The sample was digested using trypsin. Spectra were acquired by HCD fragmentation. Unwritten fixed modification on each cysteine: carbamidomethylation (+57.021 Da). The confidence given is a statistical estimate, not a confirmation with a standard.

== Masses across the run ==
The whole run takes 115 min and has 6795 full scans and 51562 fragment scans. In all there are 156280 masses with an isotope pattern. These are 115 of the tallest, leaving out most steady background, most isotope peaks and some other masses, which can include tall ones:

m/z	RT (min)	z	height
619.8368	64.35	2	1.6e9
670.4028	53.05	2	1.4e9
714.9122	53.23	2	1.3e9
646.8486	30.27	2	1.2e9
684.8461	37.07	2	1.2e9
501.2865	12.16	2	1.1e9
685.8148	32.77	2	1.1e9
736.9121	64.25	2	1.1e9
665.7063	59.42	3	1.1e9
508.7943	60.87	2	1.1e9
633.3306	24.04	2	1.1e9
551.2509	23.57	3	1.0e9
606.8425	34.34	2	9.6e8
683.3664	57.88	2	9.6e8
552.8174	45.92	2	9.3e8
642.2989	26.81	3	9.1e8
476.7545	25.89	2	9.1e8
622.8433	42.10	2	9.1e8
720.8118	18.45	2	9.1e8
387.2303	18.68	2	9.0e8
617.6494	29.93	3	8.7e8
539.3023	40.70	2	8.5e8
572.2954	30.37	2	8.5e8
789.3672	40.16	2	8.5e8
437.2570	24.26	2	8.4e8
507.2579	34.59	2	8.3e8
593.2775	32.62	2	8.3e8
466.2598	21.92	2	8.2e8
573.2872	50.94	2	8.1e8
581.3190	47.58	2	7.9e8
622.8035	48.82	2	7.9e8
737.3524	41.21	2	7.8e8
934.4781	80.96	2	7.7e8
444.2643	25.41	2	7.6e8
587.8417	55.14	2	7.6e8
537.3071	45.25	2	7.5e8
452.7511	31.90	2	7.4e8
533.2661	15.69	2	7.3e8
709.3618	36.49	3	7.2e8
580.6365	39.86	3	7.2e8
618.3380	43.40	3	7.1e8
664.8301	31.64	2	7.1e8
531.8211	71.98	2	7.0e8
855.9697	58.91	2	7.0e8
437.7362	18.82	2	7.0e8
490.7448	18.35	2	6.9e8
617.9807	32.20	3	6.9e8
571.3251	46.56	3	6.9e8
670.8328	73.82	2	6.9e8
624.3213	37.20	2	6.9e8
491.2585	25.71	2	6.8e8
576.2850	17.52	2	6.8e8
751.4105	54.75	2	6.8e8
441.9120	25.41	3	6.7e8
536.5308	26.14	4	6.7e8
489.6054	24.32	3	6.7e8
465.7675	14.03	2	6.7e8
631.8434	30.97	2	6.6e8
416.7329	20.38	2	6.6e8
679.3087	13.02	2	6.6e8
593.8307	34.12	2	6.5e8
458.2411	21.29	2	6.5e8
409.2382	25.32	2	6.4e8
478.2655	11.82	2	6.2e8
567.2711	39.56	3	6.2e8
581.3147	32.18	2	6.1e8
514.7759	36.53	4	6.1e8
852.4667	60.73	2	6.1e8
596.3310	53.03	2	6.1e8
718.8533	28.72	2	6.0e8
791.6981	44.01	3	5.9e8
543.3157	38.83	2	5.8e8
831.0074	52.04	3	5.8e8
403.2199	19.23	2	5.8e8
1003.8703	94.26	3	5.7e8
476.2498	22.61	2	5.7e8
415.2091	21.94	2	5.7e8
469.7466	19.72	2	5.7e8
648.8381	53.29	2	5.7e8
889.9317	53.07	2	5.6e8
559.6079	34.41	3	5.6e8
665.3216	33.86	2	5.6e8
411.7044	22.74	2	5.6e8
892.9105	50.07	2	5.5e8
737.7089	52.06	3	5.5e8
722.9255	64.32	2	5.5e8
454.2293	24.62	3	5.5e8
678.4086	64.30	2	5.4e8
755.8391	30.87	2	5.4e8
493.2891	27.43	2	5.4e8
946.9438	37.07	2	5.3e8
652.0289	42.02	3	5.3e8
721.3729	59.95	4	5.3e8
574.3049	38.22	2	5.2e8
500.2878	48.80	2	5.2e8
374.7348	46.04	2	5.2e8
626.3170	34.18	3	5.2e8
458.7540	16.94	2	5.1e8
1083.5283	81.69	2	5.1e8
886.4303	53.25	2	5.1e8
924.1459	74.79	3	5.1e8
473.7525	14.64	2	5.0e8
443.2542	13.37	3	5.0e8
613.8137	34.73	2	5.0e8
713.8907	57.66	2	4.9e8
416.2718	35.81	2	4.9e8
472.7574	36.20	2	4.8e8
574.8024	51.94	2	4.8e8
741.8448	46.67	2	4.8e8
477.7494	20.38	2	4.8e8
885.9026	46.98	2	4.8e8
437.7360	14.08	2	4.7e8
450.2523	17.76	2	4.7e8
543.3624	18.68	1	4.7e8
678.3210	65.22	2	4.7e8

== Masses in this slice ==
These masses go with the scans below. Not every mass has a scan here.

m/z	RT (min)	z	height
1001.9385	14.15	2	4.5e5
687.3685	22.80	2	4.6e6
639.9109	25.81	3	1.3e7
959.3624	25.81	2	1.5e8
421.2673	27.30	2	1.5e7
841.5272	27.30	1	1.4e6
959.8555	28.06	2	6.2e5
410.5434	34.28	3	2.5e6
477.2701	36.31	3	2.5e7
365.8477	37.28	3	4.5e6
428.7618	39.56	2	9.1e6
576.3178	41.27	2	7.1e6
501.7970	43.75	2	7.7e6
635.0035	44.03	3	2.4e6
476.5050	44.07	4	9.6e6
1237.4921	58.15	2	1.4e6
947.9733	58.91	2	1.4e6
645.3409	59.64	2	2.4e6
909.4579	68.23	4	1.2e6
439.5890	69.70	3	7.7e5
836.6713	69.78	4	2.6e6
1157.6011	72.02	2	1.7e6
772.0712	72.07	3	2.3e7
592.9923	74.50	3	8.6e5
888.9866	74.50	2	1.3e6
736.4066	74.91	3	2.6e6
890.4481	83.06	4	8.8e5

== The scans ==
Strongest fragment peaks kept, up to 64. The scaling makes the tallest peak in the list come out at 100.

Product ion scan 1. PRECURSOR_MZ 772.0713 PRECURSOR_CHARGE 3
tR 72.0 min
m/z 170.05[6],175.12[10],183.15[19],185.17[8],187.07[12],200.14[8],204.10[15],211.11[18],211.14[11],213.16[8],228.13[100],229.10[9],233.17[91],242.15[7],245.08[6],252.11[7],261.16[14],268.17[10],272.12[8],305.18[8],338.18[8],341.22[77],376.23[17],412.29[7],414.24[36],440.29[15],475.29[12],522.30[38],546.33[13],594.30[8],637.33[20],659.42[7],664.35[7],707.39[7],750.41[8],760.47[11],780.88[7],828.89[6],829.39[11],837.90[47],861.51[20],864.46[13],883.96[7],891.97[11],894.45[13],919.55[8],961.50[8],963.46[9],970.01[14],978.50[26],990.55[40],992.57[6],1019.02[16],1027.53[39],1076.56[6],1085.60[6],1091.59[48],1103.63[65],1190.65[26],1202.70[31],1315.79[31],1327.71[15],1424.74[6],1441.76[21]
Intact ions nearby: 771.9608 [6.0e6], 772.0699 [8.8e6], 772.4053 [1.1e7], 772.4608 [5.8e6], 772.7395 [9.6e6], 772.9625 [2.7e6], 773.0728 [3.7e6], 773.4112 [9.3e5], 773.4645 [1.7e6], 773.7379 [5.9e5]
Best candidate: FIDGVNNINHVLNNIDAIYR - 99%
Interpreted peaks: {"233.17": "a2", "1091.59": "y9", "1027.53": "y18^2+", "522.30": "y4", "978.50": "y8", "1190.65": "y10", "1441.76": "y12", "637.33": "y5", "1019.02": "y18-NH3^2+", "1327.71": "y11", "261.16": "b2", "970.01": "y17^2+", "864.46": "y7", "891.97": "y15^2+", "175.12": "y1", "961.50": "y17-NH3^2+", "338.18": "y2", "272.12": "int(DGV)", "750.41": "y6", "664.35": "y11^2+", "1424.74": "y12-NH3"}
Likely interfering peptide: VQLVIETTLAVAGTK [z=2] - b2 228.13, y3 305.18, b3 341.22, b4 440.29, y5 475.29, y6 546.33, y9 861.51, y10 990.55, y11 1103.63, y12 1202.70, y13 1315.79

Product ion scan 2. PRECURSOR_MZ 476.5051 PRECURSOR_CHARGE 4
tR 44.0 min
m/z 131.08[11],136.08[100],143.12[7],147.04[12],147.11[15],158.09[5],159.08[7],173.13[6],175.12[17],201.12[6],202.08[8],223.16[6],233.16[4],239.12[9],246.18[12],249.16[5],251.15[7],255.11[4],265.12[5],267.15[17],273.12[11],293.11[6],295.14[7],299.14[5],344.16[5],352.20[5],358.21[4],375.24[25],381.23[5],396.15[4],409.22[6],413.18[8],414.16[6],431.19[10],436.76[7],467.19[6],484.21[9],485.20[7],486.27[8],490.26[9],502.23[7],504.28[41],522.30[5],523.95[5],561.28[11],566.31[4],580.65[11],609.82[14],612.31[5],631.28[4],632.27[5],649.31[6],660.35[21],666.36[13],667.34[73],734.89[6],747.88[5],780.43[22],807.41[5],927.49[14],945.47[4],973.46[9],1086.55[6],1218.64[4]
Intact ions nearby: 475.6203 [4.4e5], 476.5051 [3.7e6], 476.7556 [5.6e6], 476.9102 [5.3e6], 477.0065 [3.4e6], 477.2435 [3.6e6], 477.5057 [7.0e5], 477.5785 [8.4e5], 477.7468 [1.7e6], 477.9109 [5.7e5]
Best candidate: YGLTHLSSGDLLRDEVK - 99%
Interpreted peaks: {"136.08": "immonium Y", "147.11": "y1", "609.82": "y11^2+", "666.36": "y12^2+", "246.18": "y2", "580.65": "y16^3+", "490.26": "y13^3+", "436.76": "y7^2+", "734.89": "y13^2+", "409.22": "int(GLTH)", "352.20": "int(LTH)", "523.95": "y14^3+", "1218.64": "y11", "566.31": "y10^2+"}

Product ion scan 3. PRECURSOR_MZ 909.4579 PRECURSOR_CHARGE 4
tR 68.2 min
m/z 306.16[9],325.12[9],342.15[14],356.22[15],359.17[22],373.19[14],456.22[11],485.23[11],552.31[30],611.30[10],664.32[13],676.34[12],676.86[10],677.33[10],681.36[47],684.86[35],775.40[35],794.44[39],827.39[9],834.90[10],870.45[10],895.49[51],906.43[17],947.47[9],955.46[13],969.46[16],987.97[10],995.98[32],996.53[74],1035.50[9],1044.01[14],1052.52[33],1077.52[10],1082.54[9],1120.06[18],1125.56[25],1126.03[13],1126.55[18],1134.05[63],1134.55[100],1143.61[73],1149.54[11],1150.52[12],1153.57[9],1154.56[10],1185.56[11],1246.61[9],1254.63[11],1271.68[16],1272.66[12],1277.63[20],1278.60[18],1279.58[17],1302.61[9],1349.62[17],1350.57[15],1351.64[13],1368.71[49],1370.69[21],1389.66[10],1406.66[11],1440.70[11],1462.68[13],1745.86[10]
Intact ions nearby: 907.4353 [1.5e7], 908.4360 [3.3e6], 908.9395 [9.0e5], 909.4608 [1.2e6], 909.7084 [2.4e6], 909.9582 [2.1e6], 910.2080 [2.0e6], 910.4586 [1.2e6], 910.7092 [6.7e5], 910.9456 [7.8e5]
Best candidate: NPFPAHYAAIAEDNRPPELYPQFTTIEYTLR - 99%
Interpreted peaks: {"1134.55": "b20^2+ 13C", "996.53": "y8", "1143.61": "y9", "1134.05": "b20^2+", "895.49": "y7", "1368.71": "y11", "681.36": "y5", "794.44": "y6", "684.86": "y11^2+", "1052.52": "b19^2+", "995.98": "b18^2+", "552.31": "y4", "359.17": "b3", "1271.68": "y10", "969.46": "b9", "373.19": "int(PQF)", "1044.01": "b19-NH3^2+", "342.15": "b3-NH3", "664.32": "b6", "676.34": "y11-NH3^2+", "1254.63": "y10-NH3", "485.23": "b9^2+", "456.22": "b4", "611.30": "int(PAHYAA)", "827.39": "b7", "1082.54": "b10", "306.16": "int(PAH)", "1246.61": "b22^2+"}

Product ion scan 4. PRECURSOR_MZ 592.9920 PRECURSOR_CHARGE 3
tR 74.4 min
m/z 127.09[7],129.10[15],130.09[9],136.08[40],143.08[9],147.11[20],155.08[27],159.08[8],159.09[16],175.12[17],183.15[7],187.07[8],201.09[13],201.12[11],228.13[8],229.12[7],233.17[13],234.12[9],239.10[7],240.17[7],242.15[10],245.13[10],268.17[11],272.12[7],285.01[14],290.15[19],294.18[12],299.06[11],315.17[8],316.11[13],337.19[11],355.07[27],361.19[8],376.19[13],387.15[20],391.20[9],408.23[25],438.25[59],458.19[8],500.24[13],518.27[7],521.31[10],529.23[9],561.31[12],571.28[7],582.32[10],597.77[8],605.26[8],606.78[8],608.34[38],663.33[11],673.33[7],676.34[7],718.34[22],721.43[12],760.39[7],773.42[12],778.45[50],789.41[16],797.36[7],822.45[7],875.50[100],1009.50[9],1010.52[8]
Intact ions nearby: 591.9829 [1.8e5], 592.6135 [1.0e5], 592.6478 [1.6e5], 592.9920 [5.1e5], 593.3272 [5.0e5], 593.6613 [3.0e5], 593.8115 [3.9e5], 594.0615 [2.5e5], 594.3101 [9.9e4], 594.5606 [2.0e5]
Best candidate: AAFIDAEALPGISLNFK - 99%
Interpreted peaks: {"875.50": "y8", "438.25": "y8^2+", "778.45": "y7", "608.34": "y5", "155.08": "int(PG)", "408.23": "y3", "718.34": "b7", "387.15": "int(DAEA)", "147.11": "y1", "290.15": "b3", "129.10": "y1-H2O", "316.11": "int(DAE)", "376.19": "int(FID)", "201.09": "int(AE)", "294.18": "y2", "721.43": "y6", "201.12": "int(IS)", "268.17": "int(LPG)", "521.31": "y4", "582.32": "int(PGISLN)", "391.20": "y3-NH3", "130.09": "y1-NH3", "143.08": "b2", "187.07": "int(DA)", "315.17": "int(SLN)", "159.08": "int(DA-CO)", "228.13": "int(LN)", "518.27": "b5", "229.12": "int(ID)", "272.12": "int(AEA)", "127.09": "int(PG-CO)"}

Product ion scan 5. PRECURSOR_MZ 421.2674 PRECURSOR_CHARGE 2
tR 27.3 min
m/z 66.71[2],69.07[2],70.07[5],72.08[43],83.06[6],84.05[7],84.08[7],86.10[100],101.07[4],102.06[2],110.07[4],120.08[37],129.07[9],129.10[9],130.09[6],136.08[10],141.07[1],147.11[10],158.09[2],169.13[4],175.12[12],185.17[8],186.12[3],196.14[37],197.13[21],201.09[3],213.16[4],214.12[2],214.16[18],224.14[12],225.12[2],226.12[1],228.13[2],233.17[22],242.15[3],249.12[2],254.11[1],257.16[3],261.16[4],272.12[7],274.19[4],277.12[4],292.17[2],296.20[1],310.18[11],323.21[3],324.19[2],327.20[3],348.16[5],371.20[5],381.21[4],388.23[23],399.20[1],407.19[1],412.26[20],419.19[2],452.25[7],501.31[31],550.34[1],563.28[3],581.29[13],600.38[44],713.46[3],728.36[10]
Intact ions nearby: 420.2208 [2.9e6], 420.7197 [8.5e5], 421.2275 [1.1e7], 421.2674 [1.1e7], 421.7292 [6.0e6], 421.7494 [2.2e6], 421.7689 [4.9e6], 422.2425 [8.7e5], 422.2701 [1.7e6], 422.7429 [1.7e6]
Best candidate: QIVINVR - 99%
Interpreted peaks: {"86.10": "immonium L/I", "600.38": "y5", "72.08": "immonium V", "501.31": "y4", "388.23": "y3", "412.26": "p-H2O^2+", "214.16": "a2", "224.14": "b2-H2O", "175.12": "y1", "185.17": "int(IV-CO)", "84.05": "immonium Q-NH3", "371.20": "y3-NH3", "101.07": "a1", "274.19": "y2", "213.16": "int(IV)", "327.20": "int(VIN)", "323.21": "b3-H2O", "242.15": "b2", "713.46": "y6", "257.16": "y2-NH3", "228.13": "int(IN)", "225.12": "b2-NH3", "158.09": "y1-NH3", "324.19": "b3-NH3", "550.34": "b5-H2O"}
Likely interfering peptide: LFEAAYK [z=2] - y1 147.11, b2 261.16, y2 310.18, y3 381.21, y4 452.25, y5 581.29, y6 728.36

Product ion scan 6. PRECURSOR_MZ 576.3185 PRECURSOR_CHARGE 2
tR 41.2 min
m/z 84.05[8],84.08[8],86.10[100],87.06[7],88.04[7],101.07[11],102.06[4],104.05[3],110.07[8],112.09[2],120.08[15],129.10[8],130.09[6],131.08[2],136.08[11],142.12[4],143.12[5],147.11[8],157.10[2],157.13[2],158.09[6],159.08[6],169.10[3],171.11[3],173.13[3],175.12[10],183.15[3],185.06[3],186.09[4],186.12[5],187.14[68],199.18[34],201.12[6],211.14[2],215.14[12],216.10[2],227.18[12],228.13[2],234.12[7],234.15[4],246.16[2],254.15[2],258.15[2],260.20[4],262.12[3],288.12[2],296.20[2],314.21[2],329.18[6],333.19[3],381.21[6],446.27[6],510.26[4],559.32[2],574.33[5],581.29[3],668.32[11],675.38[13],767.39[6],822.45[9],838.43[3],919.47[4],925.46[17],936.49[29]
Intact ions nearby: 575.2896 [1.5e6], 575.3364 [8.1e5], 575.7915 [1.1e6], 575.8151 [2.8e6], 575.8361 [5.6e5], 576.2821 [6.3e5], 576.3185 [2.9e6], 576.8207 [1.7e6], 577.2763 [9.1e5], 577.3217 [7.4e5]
Best candidate: LLSAVSAEFSK - 99%
Interpreted peaks: {"86.10": "immonium L/I", "199.18": "a2", "925.46": "y9", "120.08": "immonium F", "227.18": "b2", "668.32": "y6", "129.10": "y1-H2O", "84.05": "immonium E-H2O", "84.08": "immonium K-NH3", "147.11": "y1", "767.39": "y7", "381.21": "y3", "130.09": "y1-NH3", "159.08": "int(SA)", "201.12": "int(LS)", "329.18": "int(AVSA)", "143.12": "int(AV-CO)", "102.06": "immonium E", "234.15": "y2", "510.26": "y4", "838.43": "y8", "581.29": "y5", "173.13": "int(LS-CO)", "171.11": "int(AV)", "288.12": "int(SAE)", "314.21": "b3", "258.15": "int(SAV)", "131.08": "int(SA-CO)", "296.20": "b3-H2O"}

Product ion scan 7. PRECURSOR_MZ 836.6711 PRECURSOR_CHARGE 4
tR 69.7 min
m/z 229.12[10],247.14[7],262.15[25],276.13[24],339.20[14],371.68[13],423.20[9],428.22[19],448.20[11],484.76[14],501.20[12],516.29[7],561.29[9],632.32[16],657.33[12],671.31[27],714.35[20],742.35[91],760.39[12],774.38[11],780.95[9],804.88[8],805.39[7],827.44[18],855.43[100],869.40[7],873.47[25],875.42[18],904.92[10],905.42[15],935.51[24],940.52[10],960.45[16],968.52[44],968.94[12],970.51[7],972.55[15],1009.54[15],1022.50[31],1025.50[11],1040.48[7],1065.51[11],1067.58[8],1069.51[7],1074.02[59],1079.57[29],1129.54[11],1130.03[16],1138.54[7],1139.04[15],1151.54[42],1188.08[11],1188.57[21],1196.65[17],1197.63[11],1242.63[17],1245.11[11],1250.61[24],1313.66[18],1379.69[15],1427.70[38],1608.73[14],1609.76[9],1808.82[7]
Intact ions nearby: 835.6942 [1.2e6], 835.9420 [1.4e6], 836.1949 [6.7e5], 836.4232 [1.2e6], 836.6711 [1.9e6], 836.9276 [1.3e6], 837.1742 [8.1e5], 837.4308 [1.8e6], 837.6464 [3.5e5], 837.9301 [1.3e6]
Best candidate: RDNDVAAIIVEPIQAEGGDHYGSPAFFQGLR at M+1 - 99%
Interpreted peaks: {"855.43": "b8", "742.35": "b7", "1074.02": "y20^2+", "968.52": "b9", "1079.57": "y10", "671.31": "b6", "935.51": "y8", "276.13": "int(FQ)", "1188.57": "y22^2+ 13C", "714.35": "a7", "428.22": "b8^2+", "827.44": "a8", "1242.63": "y11", "1130.03": "y21-NH3^2+", "960.45": "y18-NH3^2+", "1139.04": "y21^2+ 13C", "905.42": "y17^2+ 13C", "1379.69": "y12", "339.20": "int(PIQ)", "484.76": "b9^2+", "371.68": "b7^2+", "968.94": "y18^2+", "501.20": "b4", "1025.50": "y19^2+", "1188.08": "y22^2+", "1065.51": "y20-NH3^2+", "774.38": "b22^3+", "1129.54": "y21-H2O^2+", "904.92": "y17^2+", "229.12": "int(VE)", "940.52": "a9", "423.20": "int(FFQ)", "804.88": "y15^2+", "1067.58": "b10", "1138.54": "y21^2+", "869.40": "y16^2+"}

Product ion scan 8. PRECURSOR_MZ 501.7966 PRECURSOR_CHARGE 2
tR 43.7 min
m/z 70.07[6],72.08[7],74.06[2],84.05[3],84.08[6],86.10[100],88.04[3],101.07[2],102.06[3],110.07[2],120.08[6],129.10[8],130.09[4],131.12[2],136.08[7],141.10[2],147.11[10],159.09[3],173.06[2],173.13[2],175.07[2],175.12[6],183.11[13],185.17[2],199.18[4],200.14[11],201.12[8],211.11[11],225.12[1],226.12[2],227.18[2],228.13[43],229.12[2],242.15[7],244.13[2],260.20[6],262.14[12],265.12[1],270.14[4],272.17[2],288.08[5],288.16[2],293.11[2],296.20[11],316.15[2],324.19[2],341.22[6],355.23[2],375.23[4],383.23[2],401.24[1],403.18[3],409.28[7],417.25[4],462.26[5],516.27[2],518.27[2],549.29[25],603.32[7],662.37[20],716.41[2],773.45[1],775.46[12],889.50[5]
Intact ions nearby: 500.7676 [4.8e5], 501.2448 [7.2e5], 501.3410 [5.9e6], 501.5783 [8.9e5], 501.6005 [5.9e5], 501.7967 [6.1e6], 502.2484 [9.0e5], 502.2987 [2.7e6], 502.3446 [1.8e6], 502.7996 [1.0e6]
Best candidate: LNIISSLDK - 99%
Interpreted peaks: {"86.10": "immonium L/I", "228.13": "b2", "549.29": "y5", "662.37": "y6", "183.11": "int(IS-H2O)", "775.46": "y7", "262.14": "y2", "200.14": "a2", "211.11": "b2-NH3", "147.11": "y1", "129.10": "y1-H2O", "201.12": "int(IS)", "341.22": "b3", "84.08": "immonium K-NH3", "889.50": "y8", "462.26": "y4", "375.23": "y3", "270.14": "int(ISS-H2O)", "130.09": "y1-NH3", "199.18": "int(II-CO)", "88.04": "immonium D", "403.18": "int(SSLD)", "244.13": "y2-H2O", "229.12": "int(LD)", "288.16": "int(ISS)", "173.13": "int(IS-CO)", "227.18": "int(II)", "324.19": "b3-NH3", "316.15": "int(SLD)", "175.07": "int(SS)", "401.24": "int(IISS)"}

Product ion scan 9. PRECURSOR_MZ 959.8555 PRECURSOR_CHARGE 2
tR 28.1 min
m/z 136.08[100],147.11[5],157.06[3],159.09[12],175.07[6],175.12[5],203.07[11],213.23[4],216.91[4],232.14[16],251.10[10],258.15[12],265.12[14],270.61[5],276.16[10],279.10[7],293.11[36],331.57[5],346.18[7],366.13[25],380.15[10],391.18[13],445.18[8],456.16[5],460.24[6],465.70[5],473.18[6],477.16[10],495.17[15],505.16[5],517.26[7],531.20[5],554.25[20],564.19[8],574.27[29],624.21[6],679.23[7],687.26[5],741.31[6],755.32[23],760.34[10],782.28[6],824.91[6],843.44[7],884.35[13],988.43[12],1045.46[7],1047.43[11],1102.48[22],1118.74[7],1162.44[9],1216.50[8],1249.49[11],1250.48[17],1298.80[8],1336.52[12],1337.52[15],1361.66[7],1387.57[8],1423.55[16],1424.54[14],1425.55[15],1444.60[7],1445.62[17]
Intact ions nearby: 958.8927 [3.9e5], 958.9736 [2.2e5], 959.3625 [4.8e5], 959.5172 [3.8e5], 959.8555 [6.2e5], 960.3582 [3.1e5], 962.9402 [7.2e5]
Best candidate: SDYESSSDYESNYDEK at M+1 - 50%
Interpreted peaks: {"136.08": "immonium Y", "293.11": "int(YE)", "366.13": "b3", "755.32": "y6", "554.25": "y4", "1250.48": "y10 13C", "1423.55": "y12", "495.17": "b4", "1337.52": "y11 13C", "265.12": "int(YE-CO)", "391.18": "y3", "258.15": "y2-H2O", "1336.52": "y11", "203.07": "b2", "1249.49": "y10", "1047.43": "y8", "380.15": "int(YES)", "251.10": "int(DY-CO)", "276.16": "y2", "477.16": "b4-H2O", "564.19": "b5-H2O", "279.10": "int(DY)", "175.07": "a2", "147.11": "y1"}

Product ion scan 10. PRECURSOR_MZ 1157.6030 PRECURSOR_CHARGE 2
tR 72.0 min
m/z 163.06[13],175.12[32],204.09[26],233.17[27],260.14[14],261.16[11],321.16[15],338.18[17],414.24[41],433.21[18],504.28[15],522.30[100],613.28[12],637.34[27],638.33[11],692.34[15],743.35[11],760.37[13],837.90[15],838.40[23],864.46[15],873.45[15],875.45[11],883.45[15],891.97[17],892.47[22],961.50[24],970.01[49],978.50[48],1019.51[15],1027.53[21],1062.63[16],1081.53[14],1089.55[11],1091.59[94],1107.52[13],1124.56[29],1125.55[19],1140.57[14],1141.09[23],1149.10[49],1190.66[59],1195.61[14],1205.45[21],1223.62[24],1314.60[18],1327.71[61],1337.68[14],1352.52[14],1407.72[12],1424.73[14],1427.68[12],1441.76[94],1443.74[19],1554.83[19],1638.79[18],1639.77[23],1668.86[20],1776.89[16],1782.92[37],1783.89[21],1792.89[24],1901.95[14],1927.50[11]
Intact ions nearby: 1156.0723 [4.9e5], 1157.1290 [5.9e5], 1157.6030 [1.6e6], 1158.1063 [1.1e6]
Same neutral mass as scan 1, at another charge and at about the same time. Shared peaks include that scan's y8, y9, y10, y11, y12, y15^2+, y17^2+ and y18^2+.
Best candidate: FIDGVNNINHVLNNIDAIYR - 99%
Interpreted peaks: {"522.30": "y4", "1091.59": "y9", "1441.76": "y12", "1327.71": "y11", "1190.66": "y10", "970.01": "y17^2+", "1149.10": "p-NH3^2+", "978.50": "y8", "1782.92": "y15", "175.12": "y1", "1124.56": "b10", "233.17": "a2", "637.34": "y5", "1792.89": "b16", "1223.62": "b11", "961.50": "y17-NH3^2+", "892.47": "y15^2+ 13C", "1027.53": "y18^2+", "1668.86": "y14", "1554.83": "y13", "433.21": "b4", "891.97": "y15^2+", "338.18": "y2", "864.46": "y7", "883.45": "y15-NH3^2+", "321.16": "y2-NH3", "873.45": "b8", "1424.73": "y12-NH3", "760.37": "b7", "1107.52": "b10-NH3", "261.16": "b2", "743.35": "b7-NH3"}

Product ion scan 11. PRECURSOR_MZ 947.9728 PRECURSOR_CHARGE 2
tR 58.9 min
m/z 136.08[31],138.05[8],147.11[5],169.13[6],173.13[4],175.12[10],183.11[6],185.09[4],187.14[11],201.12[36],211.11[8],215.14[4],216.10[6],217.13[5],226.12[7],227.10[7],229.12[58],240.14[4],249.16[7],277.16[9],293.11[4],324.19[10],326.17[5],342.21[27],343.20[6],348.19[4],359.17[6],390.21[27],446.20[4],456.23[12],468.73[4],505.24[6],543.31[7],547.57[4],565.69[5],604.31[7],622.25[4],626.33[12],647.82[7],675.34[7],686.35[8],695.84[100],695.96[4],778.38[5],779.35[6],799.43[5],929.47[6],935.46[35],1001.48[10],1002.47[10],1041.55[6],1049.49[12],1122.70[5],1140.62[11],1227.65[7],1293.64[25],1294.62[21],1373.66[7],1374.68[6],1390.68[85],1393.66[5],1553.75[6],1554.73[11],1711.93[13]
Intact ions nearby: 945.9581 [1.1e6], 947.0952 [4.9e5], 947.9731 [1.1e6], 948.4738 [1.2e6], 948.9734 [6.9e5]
Best candidate: EVIYPPFNPYAVDTGGR - 99%
Interpreted peaks: {"695.84": "y13^2+", "1390.68": "b12", "229.12": "b2", "201.12": "a2", "935.46": "y9", "136.08": "immonium Y", "390.21": "y4", "342.21": "b3", "1293.64": "y12", "456.23": "int(PPFN)", "1049.49": "y10", "175.12": "y1", "324.19": "b3-H2O", "277.16": "int(IY)", "211.11": "b2-H2O", "675.34": "y7", "249.16": "int(IY-CO)", "1373.66": "b12-NH3", "604.31": "y6", "216.10": "int(TGG)", "1553.75": "y14", "505.24": "y5", "359.17": "int(PFN)", "446.20": "int(NPYA)"}

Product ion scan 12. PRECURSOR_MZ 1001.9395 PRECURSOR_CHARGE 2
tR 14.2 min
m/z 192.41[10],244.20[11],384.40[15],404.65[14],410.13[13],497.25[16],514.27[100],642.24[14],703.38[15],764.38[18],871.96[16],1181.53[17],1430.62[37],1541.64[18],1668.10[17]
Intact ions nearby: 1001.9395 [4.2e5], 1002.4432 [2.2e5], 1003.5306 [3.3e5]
Best candidate: QNSNQSYNSSQSYPQNR at M+1 - 60%
Interpreted peaks: {"514.27": "y4", "1430.62": "y12", "1541.64": "y13-NH3", "764.38": "y6", "497.25": "y4-NH3", "642.24": "b6-NH3"}

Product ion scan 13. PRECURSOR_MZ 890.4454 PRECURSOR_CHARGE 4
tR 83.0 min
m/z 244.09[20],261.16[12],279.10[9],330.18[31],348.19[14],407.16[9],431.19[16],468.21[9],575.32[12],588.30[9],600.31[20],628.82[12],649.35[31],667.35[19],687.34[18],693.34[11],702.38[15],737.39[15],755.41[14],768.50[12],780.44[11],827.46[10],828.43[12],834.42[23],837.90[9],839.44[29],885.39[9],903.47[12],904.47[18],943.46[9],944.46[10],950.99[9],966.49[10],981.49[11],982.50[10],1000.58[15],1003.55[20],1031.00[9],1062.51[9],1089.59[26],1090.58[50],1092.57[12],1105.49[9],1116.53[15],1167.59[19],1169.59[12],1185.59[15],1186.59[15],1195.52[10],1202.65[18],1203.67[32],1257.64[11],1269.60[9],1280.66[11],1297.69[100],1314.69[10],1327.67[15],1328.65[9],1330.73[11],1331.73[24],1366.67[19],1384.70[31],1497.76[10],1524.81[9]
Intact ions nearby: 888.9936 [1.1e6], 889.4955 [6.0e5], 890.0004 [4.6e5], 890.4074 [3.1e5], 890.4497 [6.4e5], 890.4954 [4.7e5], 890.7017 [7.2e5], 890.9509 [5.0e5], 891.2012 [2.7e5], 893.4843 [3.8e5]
Best candidate: ELDQLRPFADAAGIEDYENIPTFIHAIQENK at M+1 - 90%
Interpreted peaks: {"1297.69": "y11", "1384.70": "b13", "649.35": "y11^2+", "839.44": "y7", "1167.59": "b10-H2O", "667.35": "int(PTFIHA)", "1366.67": "b13-H2O", "431.19": "int(PFAD)", "702.38": "y6", "1327.67": "b12", "737.39": "b6-H2O", "1186.59": "p^3+", "1185.59": "b10", "755.41": "b6", "261.16": "y2", "628.82": "b11^2+", "1280.66": "y11-NH3", "982.50": "b8-NH3", "966.49": "y16^2+", "1497.76": "b14", "407.16": "int(YEN)", "1524.81": "y13", "468.21": "b4-H2O", "1031.00": "y17^2+"}

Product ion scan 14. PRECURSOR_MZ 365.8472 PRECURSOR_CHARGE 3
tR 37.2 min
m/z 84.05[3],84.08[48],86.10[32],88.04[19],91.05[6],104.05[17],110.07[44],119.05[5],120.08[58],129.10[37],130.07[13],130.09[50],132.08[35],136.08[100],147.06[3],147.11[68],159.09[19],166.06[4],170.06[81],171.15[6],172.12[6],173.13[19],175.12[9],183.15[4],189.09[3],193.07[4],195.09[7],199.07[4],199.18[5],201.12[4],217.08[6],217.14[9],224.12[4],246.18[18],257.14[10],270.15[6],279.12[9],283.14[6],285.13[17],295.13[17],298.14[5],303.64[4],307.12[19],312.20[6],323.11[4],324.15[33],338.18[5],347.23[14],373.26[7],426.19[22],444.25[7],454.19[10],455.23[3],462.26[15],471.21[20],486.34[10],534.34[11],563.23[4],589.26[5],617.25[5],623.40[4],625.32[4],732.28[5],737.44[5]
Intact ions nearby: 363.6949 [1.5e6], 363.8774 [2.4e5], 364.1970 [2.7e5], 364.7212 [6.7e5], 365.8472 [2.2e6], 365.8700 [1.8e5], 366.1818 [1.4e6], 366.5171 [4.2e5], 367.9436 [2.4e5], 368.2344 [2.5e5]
Best candidate: WHFYDTVK - 99%
Interpreted peaks: {"136.08": "immonium Y", "147.11": "y1", "120.08": "immonium F", "130.09": "y1-NH3", "84.08": "immonium K-NH3", "110.07": "immonium H", "129.10": "y1-H2O", "324.15": "b2", "471.21": "b3", "88.04": "immonium D", "159.09": "immonium W", "173.13": "int(TV-CO)", "246.18": "y2", "285.13": "int(HF)", "462.26": "y4", "347.23": "y3", "257.14": "int(HF-CO)", "444.25": "y4-H2O", "217.08": "int(DT)", "563.23": "int(HFYD)", "201.12": "int(TV)", "199.07": "int(DT-H2O)", "625.32": "y5", "455.23": "y7^2+", "189.09": "int(DT-CO)"}

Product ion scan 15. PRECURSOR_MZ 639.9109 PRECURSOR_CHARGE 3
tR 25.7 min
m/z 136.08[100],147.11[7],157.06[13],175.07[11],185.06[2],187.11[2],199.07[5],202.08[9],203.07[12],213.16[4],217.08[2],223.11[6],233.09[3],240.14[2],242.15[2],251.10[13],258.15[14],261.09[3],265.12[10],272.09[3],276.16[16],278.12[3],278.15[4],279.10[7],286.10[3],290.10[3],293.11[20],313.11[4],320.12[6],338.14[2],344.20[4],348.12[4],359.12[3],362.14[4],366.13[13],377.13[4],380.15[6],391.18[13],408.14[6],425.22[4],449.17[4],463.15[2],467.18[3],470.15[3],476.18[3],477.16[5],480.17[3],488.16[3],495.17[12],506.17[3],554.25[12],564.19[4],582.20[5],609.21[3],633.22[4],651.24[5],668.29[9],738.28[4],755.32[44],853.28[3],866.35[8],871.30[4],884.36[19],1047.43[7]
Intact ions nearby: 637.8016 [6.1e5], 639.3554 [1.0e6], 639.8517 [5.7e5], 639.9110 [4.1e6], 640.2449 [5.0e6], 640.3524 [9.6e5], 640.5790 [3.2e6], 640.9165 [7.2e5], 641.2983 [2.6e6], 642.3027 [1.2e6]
Best candidate: SDYESSSDYESNYDEK - 99%
Interpreted peaks: {"136.08": "immonium Y", "755.32": "y6", "293.11": "int(YE)", "884.36": "y7", "276.16": "y2", "258.15": "y2-H2O", "366.13": "b3", "251.10": "int(DY-CO)", "391.18": "y3", "554.25": "y4", "495.17": "b4", "203.07": "b2", "175.07": "a2", "265.12": "int(YE-CO)", "668.29": "y5", "202.08": "int(SN)", "866.35": "y7-H2O", "147.11": "y1", "279.10": "int(DY)", "1047.43": "y8", "380.15": "int(YES)", "408.14": "int(DYE)", "582.20": "b5", "477.16": "b4-H2O", "199.07": "int(ES-H2O)", "362.14": "int(YES-H2O)", "377.13": "int(SSSD)", "564.19": "b5-H2O", "348.12": "b3-H2O", "871.30": "b8", "467.18": "a4", "290.10": "int(SSD)", "272.09": "int(SSD-H2O)", "480.17": "int(SNYD)", "853.28": "b8-H2O", "278.12": "int(NY)", "217.08": "int(ES)", "185.06": "b2-H2O", "338.14": "a3"}

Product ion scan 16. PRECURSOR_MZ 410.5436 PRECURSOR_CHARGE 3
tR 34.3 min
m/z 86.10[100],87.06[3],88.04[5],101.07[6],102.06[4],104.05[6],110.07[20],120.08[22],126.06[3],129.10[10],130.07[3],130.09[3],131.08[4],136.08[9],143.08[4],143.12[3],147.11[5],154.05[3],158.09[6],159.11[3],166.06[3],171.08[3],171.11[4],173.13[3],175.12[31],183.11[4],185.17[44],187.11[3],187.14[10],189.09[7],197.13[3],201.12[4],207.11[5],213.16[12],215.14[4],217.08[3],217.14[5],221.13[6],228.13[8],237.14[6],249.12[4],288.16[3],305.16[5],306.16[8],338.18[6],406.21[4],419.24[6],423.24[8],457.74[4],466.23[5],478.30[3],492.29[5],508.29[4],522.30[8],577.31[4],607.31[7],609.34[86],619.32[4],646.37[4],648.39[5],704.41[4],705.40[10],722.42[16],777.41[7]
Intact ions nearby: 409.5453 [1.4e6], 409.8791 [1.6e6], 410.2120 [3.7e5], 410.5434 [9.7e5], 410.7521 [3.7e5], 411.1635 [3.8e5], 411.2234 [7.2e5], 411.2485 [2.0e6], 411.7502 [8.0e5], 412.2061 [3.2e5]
Best candidate: SEVHMNLIMR - 99%
Interpreted peaks: {"86.10": "immonium L/I", "175.12": "y1", "110.07": "immonium H", "306.16": "y2", "777.41": "y6", "189.09": "a2", "104.05": "immonium M", "158.09": "y1-NH3", "419.24": "y3", "457.74": "y7^2+", "646.37": "y5", "102.06": "immonium E", "87.06": "immonium N", "288.16": "a3", "217.08": "b2"}
Likely interfering peptide: VLSVTFR [z=2] - b2 213.16, y3 423.24, y4 522.30, y5 609.34, y6 722.42

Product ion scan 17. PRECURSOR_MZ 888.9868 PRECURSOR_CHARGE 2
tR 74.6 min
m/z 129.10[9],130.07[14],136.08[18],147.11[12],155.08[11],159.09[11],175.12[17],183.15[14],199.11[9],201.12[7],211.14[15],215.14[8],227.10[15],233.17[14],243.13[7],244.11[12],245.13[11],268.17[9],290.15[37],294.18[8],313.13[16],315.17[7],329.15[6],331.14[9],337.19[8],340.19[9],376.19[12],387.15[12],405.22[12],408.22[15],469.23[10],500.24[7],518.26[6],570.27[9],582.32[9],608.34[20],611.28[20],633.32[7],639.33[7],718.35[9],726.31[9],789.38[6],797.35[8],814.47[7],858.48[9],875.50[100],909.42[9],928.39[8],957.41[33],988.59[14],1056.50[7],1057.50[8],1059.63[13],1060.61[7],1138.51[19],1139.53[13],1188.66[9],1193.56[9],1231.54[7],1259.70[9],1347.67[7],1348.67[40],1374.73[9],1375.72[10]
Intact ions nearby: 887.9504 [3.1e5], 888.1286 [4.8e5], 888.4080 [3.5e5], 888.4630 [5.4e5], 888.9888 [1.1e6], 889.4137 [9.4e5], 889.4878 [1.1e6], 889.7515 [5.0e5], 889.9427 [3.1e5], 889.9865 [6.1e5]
The same neutral mass as scan 4, at another charge and at about the same time. Shared peaks include that scan's b3, b5, y1, y2, y3, y5 and y8.
Best candidate: AAFIDAEALPGISLNFK - 99%
Interpreted peaks: {"875.50": "y8", "290.15": "b3", "608.34": "y5", "408.22": "y3", "988.59": "y9", "1059.63": "y10", "147.11": "y1", "387.15": "int(DAEA)", "376.19": "int(FID)", "1375.72": "y13 13C", "1188.66": "y11", "268.17": "int(LPG)", "1374.73": "y13", "858.48": "y8-NH3", "582.32": "int(PGISLN)", "1259.70": "y12", "129.10": "y1-H2O", "294.18": "y2", "315.17": "int(SLN)", "789.38": "b8", "518.26": "b5"}

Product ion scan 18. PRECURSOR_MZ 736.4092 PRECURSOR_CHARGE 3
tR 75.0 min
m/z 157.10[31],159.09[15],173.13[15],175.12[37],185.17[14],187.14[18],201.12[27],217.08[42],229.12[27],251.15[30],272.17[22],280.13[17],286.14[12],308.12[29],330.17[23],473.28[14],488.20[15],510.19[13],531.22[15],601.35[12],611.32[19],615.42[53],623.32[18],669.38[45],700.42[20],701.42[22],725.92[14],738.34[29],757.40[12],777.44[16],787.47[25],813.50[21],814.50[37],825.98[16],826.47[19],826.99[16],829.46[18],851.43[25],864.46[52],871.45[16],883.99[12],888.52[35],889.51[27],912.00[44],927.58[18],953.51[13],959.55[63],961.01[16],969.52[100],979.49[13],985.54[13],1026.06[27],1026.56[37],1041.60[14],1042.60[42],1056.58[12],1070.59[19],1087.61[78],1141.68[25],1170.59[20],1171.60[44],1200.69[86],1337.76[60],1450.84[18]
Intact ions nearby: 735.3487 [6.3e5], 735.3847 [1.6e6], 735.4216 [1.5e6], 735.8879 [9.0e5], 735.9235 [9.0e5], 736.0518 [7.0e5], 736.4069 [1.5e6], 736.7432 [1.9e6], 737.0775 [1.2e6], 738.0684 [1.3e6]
Best candidate: GVIDGDSLLHLQATGDLLTLR - 99%
Interpreted peaks: {"969.52": "y18^2+", "1200.69": "y11", "1087.61": "y10", "959.55": "y9", "1337.76": "y12", "615.42": "y5", "669.38": "y12^2+", "912.00": "y17^2+", "1026.56": "y19^2+ 13C", "175.12": "y1", "888.52": "y8", "157.10": "b2", "251.15": "int(LH)", "229.12": "int(ID)", "1026.06": "y19^2+", "201.12": "int(SL)", "787.47": "y7", "1070.59": "y10-NH3", "1450.84": "y13", "961.01": "y18-NH3^2+", "825.98": "y15^2+", "173.13": "int(SL-CO)", "725.92": "y13^2+", "286.14": "int(IDG)"}
Likely interfering peptide: SEIVDILVQGLQR [z=2] - b2 217.08, b3 330.17, y4 473.28, y5 601.35, y6 700.42, y7 813.50, y9 1041.60

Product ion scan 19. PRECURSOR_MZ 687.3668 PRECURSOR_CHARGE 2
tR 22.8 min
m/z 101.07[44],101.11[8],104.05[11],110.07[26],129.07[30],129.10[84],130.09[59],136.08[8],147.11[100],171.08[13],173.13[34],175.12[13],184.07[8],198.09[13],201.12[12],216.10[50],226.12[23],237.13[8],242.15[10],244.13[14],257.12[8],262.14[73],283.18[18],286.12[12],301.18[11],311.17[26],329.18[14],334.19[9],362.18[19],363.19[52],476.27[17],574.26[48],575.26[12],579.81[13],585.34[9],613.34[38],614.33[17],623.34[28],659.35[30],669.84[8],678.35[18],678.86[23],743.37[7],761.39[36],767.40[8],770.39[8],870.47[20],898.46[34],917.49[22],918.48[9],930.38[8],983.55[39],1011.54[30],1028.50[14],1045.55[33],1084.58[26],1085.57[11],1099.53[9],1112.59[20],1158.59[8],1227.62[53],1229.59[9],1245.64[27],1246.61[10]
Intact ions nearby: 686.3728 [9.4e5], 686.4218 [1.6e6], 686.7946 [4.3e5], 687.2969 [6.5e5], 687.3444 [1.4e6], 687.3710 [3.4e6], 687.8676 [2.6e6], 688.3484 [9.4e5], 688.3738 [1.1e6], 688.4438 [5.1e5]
Best candidate: GASIQRPGMLTDK - 99%
Interpreted peaks: {"147.11": "y1", "129.10": "y1-H2O", "262.14": "y2", "130.09": "y1-NH3", "1227.62": "b12", "363.19": "y3", "216.10": "b3", "101.07": "a2", "983.55": "a10", "613.34": "b6", "761.39": "y7", "898.46": "b9", "173.13": "int(SI-CO)", "1045.55": "y9", "129.07": "b2", "1011.54": "b10", "623.34": "y11^2+", "311.17": "b4-H2O", "917.49": "y8", "1112.59": "b11", "678.35": "p-H2O^2+", "476.27": "y4", "614.33": "y11-H2O^2+", "244.13": "y2-H2O", "329.18": "b4", "198.09": "b3-H2O", "579.81": "y10^2+", "286.12": "int(PGM)", "201.12": "int(SI)", "104.05": "immonium M", "301.18": "a4", "242.15": "int(IQ)", "101.11": "immonium K", "743.37": "y7-H2O"}

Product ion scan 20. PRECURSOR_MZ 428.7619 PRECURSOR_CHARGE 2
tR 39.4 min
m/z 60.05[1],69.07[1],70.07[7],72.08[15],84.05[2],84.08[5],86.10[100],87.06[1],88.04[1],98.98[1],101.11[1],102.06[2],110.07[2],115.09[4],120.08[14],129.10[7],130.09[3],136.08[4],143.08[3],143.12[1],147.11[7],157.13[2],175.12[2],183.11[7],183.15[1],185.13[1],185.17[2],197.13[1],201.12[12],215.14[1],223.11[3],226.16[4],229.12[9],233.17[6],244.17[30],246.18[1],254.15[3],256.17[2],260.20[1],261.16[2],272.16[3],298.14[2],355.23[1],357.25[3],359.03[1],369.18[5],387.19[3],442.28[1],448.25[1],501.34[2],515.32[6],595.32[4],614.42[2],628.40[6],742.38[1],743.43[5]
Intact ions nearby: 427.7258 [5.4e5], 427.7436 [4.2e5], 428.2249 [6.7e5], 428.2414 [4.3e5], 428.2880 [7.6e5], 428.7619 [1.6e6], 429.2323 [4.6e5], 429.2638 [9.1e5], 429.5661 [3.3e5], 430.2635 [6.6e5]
Best candidate: LDISALPK - 99%
Interpreted peaks: {"86.10": "immonium L/I", "244.17": "y2", "201.12": "a2", "229.12": "b2", "70.07": "immonium P", "147.11": "y1", "129.10": "y1-H2O", "515.32": "y5", "628.40": "y6", "84.08": "immonium K-NH3", "743.43": "y7", "226.16": "y2-H2O", "130.09": "y1-NH3", "272.16": "int(ISA)", "357.25": "y3", "254.15": "int(ISA-H2O)", "387.19": "int(DISA)", "157.13": "int(AL-CO)", "60.05": "immonium S", "101.11": "immonium K", "88.04": "immonium D", "185.13": "int(AL)"}

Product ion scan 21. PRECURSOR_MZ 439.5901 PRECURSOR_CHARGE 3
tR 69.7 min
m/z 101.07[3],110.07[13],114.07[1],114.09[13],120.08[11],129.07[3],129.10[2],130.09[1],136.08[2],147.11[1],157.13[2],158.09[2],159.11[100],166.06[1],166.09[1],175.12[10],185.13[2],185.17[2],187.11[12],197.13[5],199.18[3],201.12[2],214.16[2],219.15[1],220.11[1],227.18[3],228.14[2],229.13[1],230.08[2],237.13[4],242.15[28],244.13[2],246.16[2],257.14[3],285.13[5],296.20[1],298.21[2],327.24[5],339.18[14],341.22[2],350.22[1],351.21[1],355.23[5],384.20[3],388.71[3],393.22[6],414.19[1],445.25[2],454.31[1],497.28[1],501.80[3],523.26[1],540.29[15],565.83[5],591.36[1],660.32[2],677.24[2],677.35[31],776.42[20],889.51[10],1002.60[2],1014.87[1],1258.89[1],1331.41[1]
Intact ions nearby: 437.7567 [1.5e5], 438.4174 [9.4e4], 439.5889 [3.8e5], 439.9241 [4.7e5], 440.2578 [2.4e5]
Best candidate: SVGALLVHFFAR - 99%
Interpreted peaks: {"159.11": "a2", "677.35": "y5", "242.15": "int(GAL)", "776.42": "y6", "540.29": "y4", "339.18": "y5^2+", "110.07": "immonium H", "187.11": "b2", "120.08": "immonium F", "889.51": "y7", "175.12": "y1", "393.22": "y3", "355.23": "int(GALL)", "285.13": "int(HF)", "565.83": "y10^2+", "237.13": "int(VH)", "101.07": "int(GA-CO)", "388.71": "y6^2+", "501.80": "y8^2+", "199.18": "int(LL-CO)", "129.07": "int(GA)", "384.20": "int(VHF)", "257.14": "int(HF-CO)", "227.18": "int(LL)", "157.13": "int(AL-CO)", "228.14": "int(VGA)", "244.13": "b3", "445.25": "y7^2+", "660.32": "y5-NH3", "341.22": "int(VGAL)", "1002.60": "y8", "185.13": "int(AL)", "298.21": "int(ALL)", "158.09": "y1-NH3", "246.16": "y2", "523.26": "y4-NH3", "497.28": "int(LVHF)", "350.22": "int(LVH)", "229.13": "y2-NH3"}

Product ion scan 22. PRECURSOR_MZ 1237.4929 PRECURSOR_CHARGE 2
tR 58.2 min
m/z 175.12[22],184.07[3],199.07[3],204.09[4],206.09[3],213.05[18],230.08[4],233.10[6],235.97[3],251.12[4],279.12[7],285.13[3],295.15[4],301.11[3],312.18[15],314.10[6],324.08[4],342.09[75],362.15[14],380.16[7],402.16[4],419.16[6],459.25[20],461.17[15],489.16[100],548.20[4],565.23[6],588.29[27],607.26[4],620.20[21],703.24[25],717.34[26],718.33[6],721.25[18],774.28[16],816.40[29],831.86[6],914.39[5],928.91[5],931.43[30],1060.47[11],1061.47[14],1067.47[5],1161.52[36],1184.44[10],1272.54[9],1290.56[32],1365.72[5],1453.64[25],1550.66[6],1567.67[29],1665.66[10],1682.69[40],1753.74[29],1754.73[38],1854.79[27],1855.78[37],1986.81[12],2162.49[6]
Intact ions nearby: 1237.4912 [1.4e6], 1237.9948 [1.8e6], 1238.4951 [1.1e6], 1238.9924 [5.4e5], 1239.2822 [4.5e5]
Best candidate: unknown

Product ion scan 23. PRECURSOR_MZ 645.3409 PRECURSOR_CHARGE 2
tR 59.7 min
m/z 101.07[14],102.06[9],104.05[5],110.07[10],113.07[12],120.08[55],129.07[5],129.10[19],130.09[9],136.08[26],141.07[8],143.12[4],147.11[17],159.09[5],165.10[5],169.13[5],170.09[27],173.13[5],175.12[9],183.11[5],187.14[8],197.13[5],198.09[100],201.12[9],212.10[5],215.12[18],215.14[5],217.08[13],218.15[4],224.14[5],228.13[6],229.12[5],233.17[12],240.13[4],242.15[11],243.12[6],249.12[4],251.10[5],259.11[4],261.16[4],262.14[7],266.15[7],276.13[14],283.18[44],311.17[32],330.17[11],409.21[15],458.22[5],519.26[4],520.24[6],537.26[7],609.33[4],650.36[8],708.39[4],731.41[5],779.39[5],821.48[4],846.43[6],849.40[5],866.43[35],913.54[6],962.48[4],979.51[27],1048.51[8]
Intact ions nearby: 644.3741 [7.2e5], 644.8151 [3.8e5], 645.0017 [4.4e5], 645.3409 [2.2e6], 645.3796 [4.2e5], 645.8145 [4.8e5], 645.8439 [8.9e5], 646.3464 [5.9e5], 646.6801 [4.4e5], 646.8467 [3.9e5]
Best candidate: (+26.02)-NGLISELQFDK - 90%
Interpreted peaks: {"198.09": "b2", "120.08": "immonium F", "283.18": "a3", "866.43": "y7", "311.17": "b3", "170.09": "a2", "979.51": "y8", "129.10": "y1-H2O", "147.11": "y1", "409.21": "y3", "101.07": "immonium Q", "276.13": "int(QF)", "217.08": "int(SE)", "113.07": "a1", "242.15": "int(LQ)", "330.17": "int(ISE)", "130.09": "y1-NH3", "201.12": "int(IS)", "102.06": "immonium E", "650.36": "y5", "141.07": "b1", "262.14": "y2", "537.26": "y4", "520.24": "y4-NH3", "779.39": "y6", "173.13": "int(IS-CO)", "458.22": "int(SELQ)", "183.11": "int(IS-H2O)", "849.40": "y7-NH3", "962.48": "y8-NH3", "519.26": "y4-H2O"}

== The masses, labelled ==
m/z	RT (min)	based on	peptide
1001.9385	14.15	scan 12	QNSNQSYNSSQSYPQNR at M+1 (uncertain)
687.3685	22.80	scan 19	GASIQRPGMLTDK
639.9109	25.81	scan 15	SDYESSSDYESNYDEK
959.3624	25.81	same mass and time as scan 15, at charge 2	SDYESSSDYESNYDEK
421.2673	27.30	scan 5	QIVINVR
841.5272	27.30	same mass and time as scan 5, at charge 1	QIVINVR
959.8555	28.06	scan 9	SDYESSSDYESNYDEK at M+1 (only a guess)
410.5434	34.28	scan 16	SEVHMNLIMR
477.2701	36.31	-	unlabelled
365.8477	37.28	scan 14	WHFYDTVK
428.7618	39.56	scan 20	LDISALPK
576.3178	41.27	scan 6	LLSAVSAEFSK
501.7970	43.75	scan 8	LNIISSLDK
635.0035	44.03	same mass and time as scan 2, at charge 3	YGLTHLSSGDLLRDEVK
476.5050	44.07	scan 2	YGLTHLSSGDLLRDEVK
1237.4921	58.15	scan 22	unlabelled
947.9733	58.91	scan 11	EVIYPPFNPYAVDTGGR
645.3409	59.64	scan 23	(+26.02)-NGLISELQFDK
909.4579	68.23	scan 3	NPFPAHYAAIAEDNRPPELYPQFTTIEYTLR
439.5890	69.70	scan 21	SVGALLVHFFAR
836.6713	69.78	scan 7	RDNDVAAIIVEPIQAEGGDHYGSPAFFQGLR at M+1
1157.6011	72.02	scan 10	FIDGVNNINHVLNNIDAIYR
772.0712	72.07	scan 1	FIDGVNNINHVLNNIDAIYR
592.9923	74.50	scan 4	AAFIDAEALPGISLNFK
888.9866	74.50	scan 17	AAFIDAEALPGISLNFK
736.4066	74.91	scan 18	GVIDGDSLLHLQATGDLLTLR
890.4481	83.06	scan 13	ELDQLRPFADAAGIEDYENIPTFIHAIQENK at M+1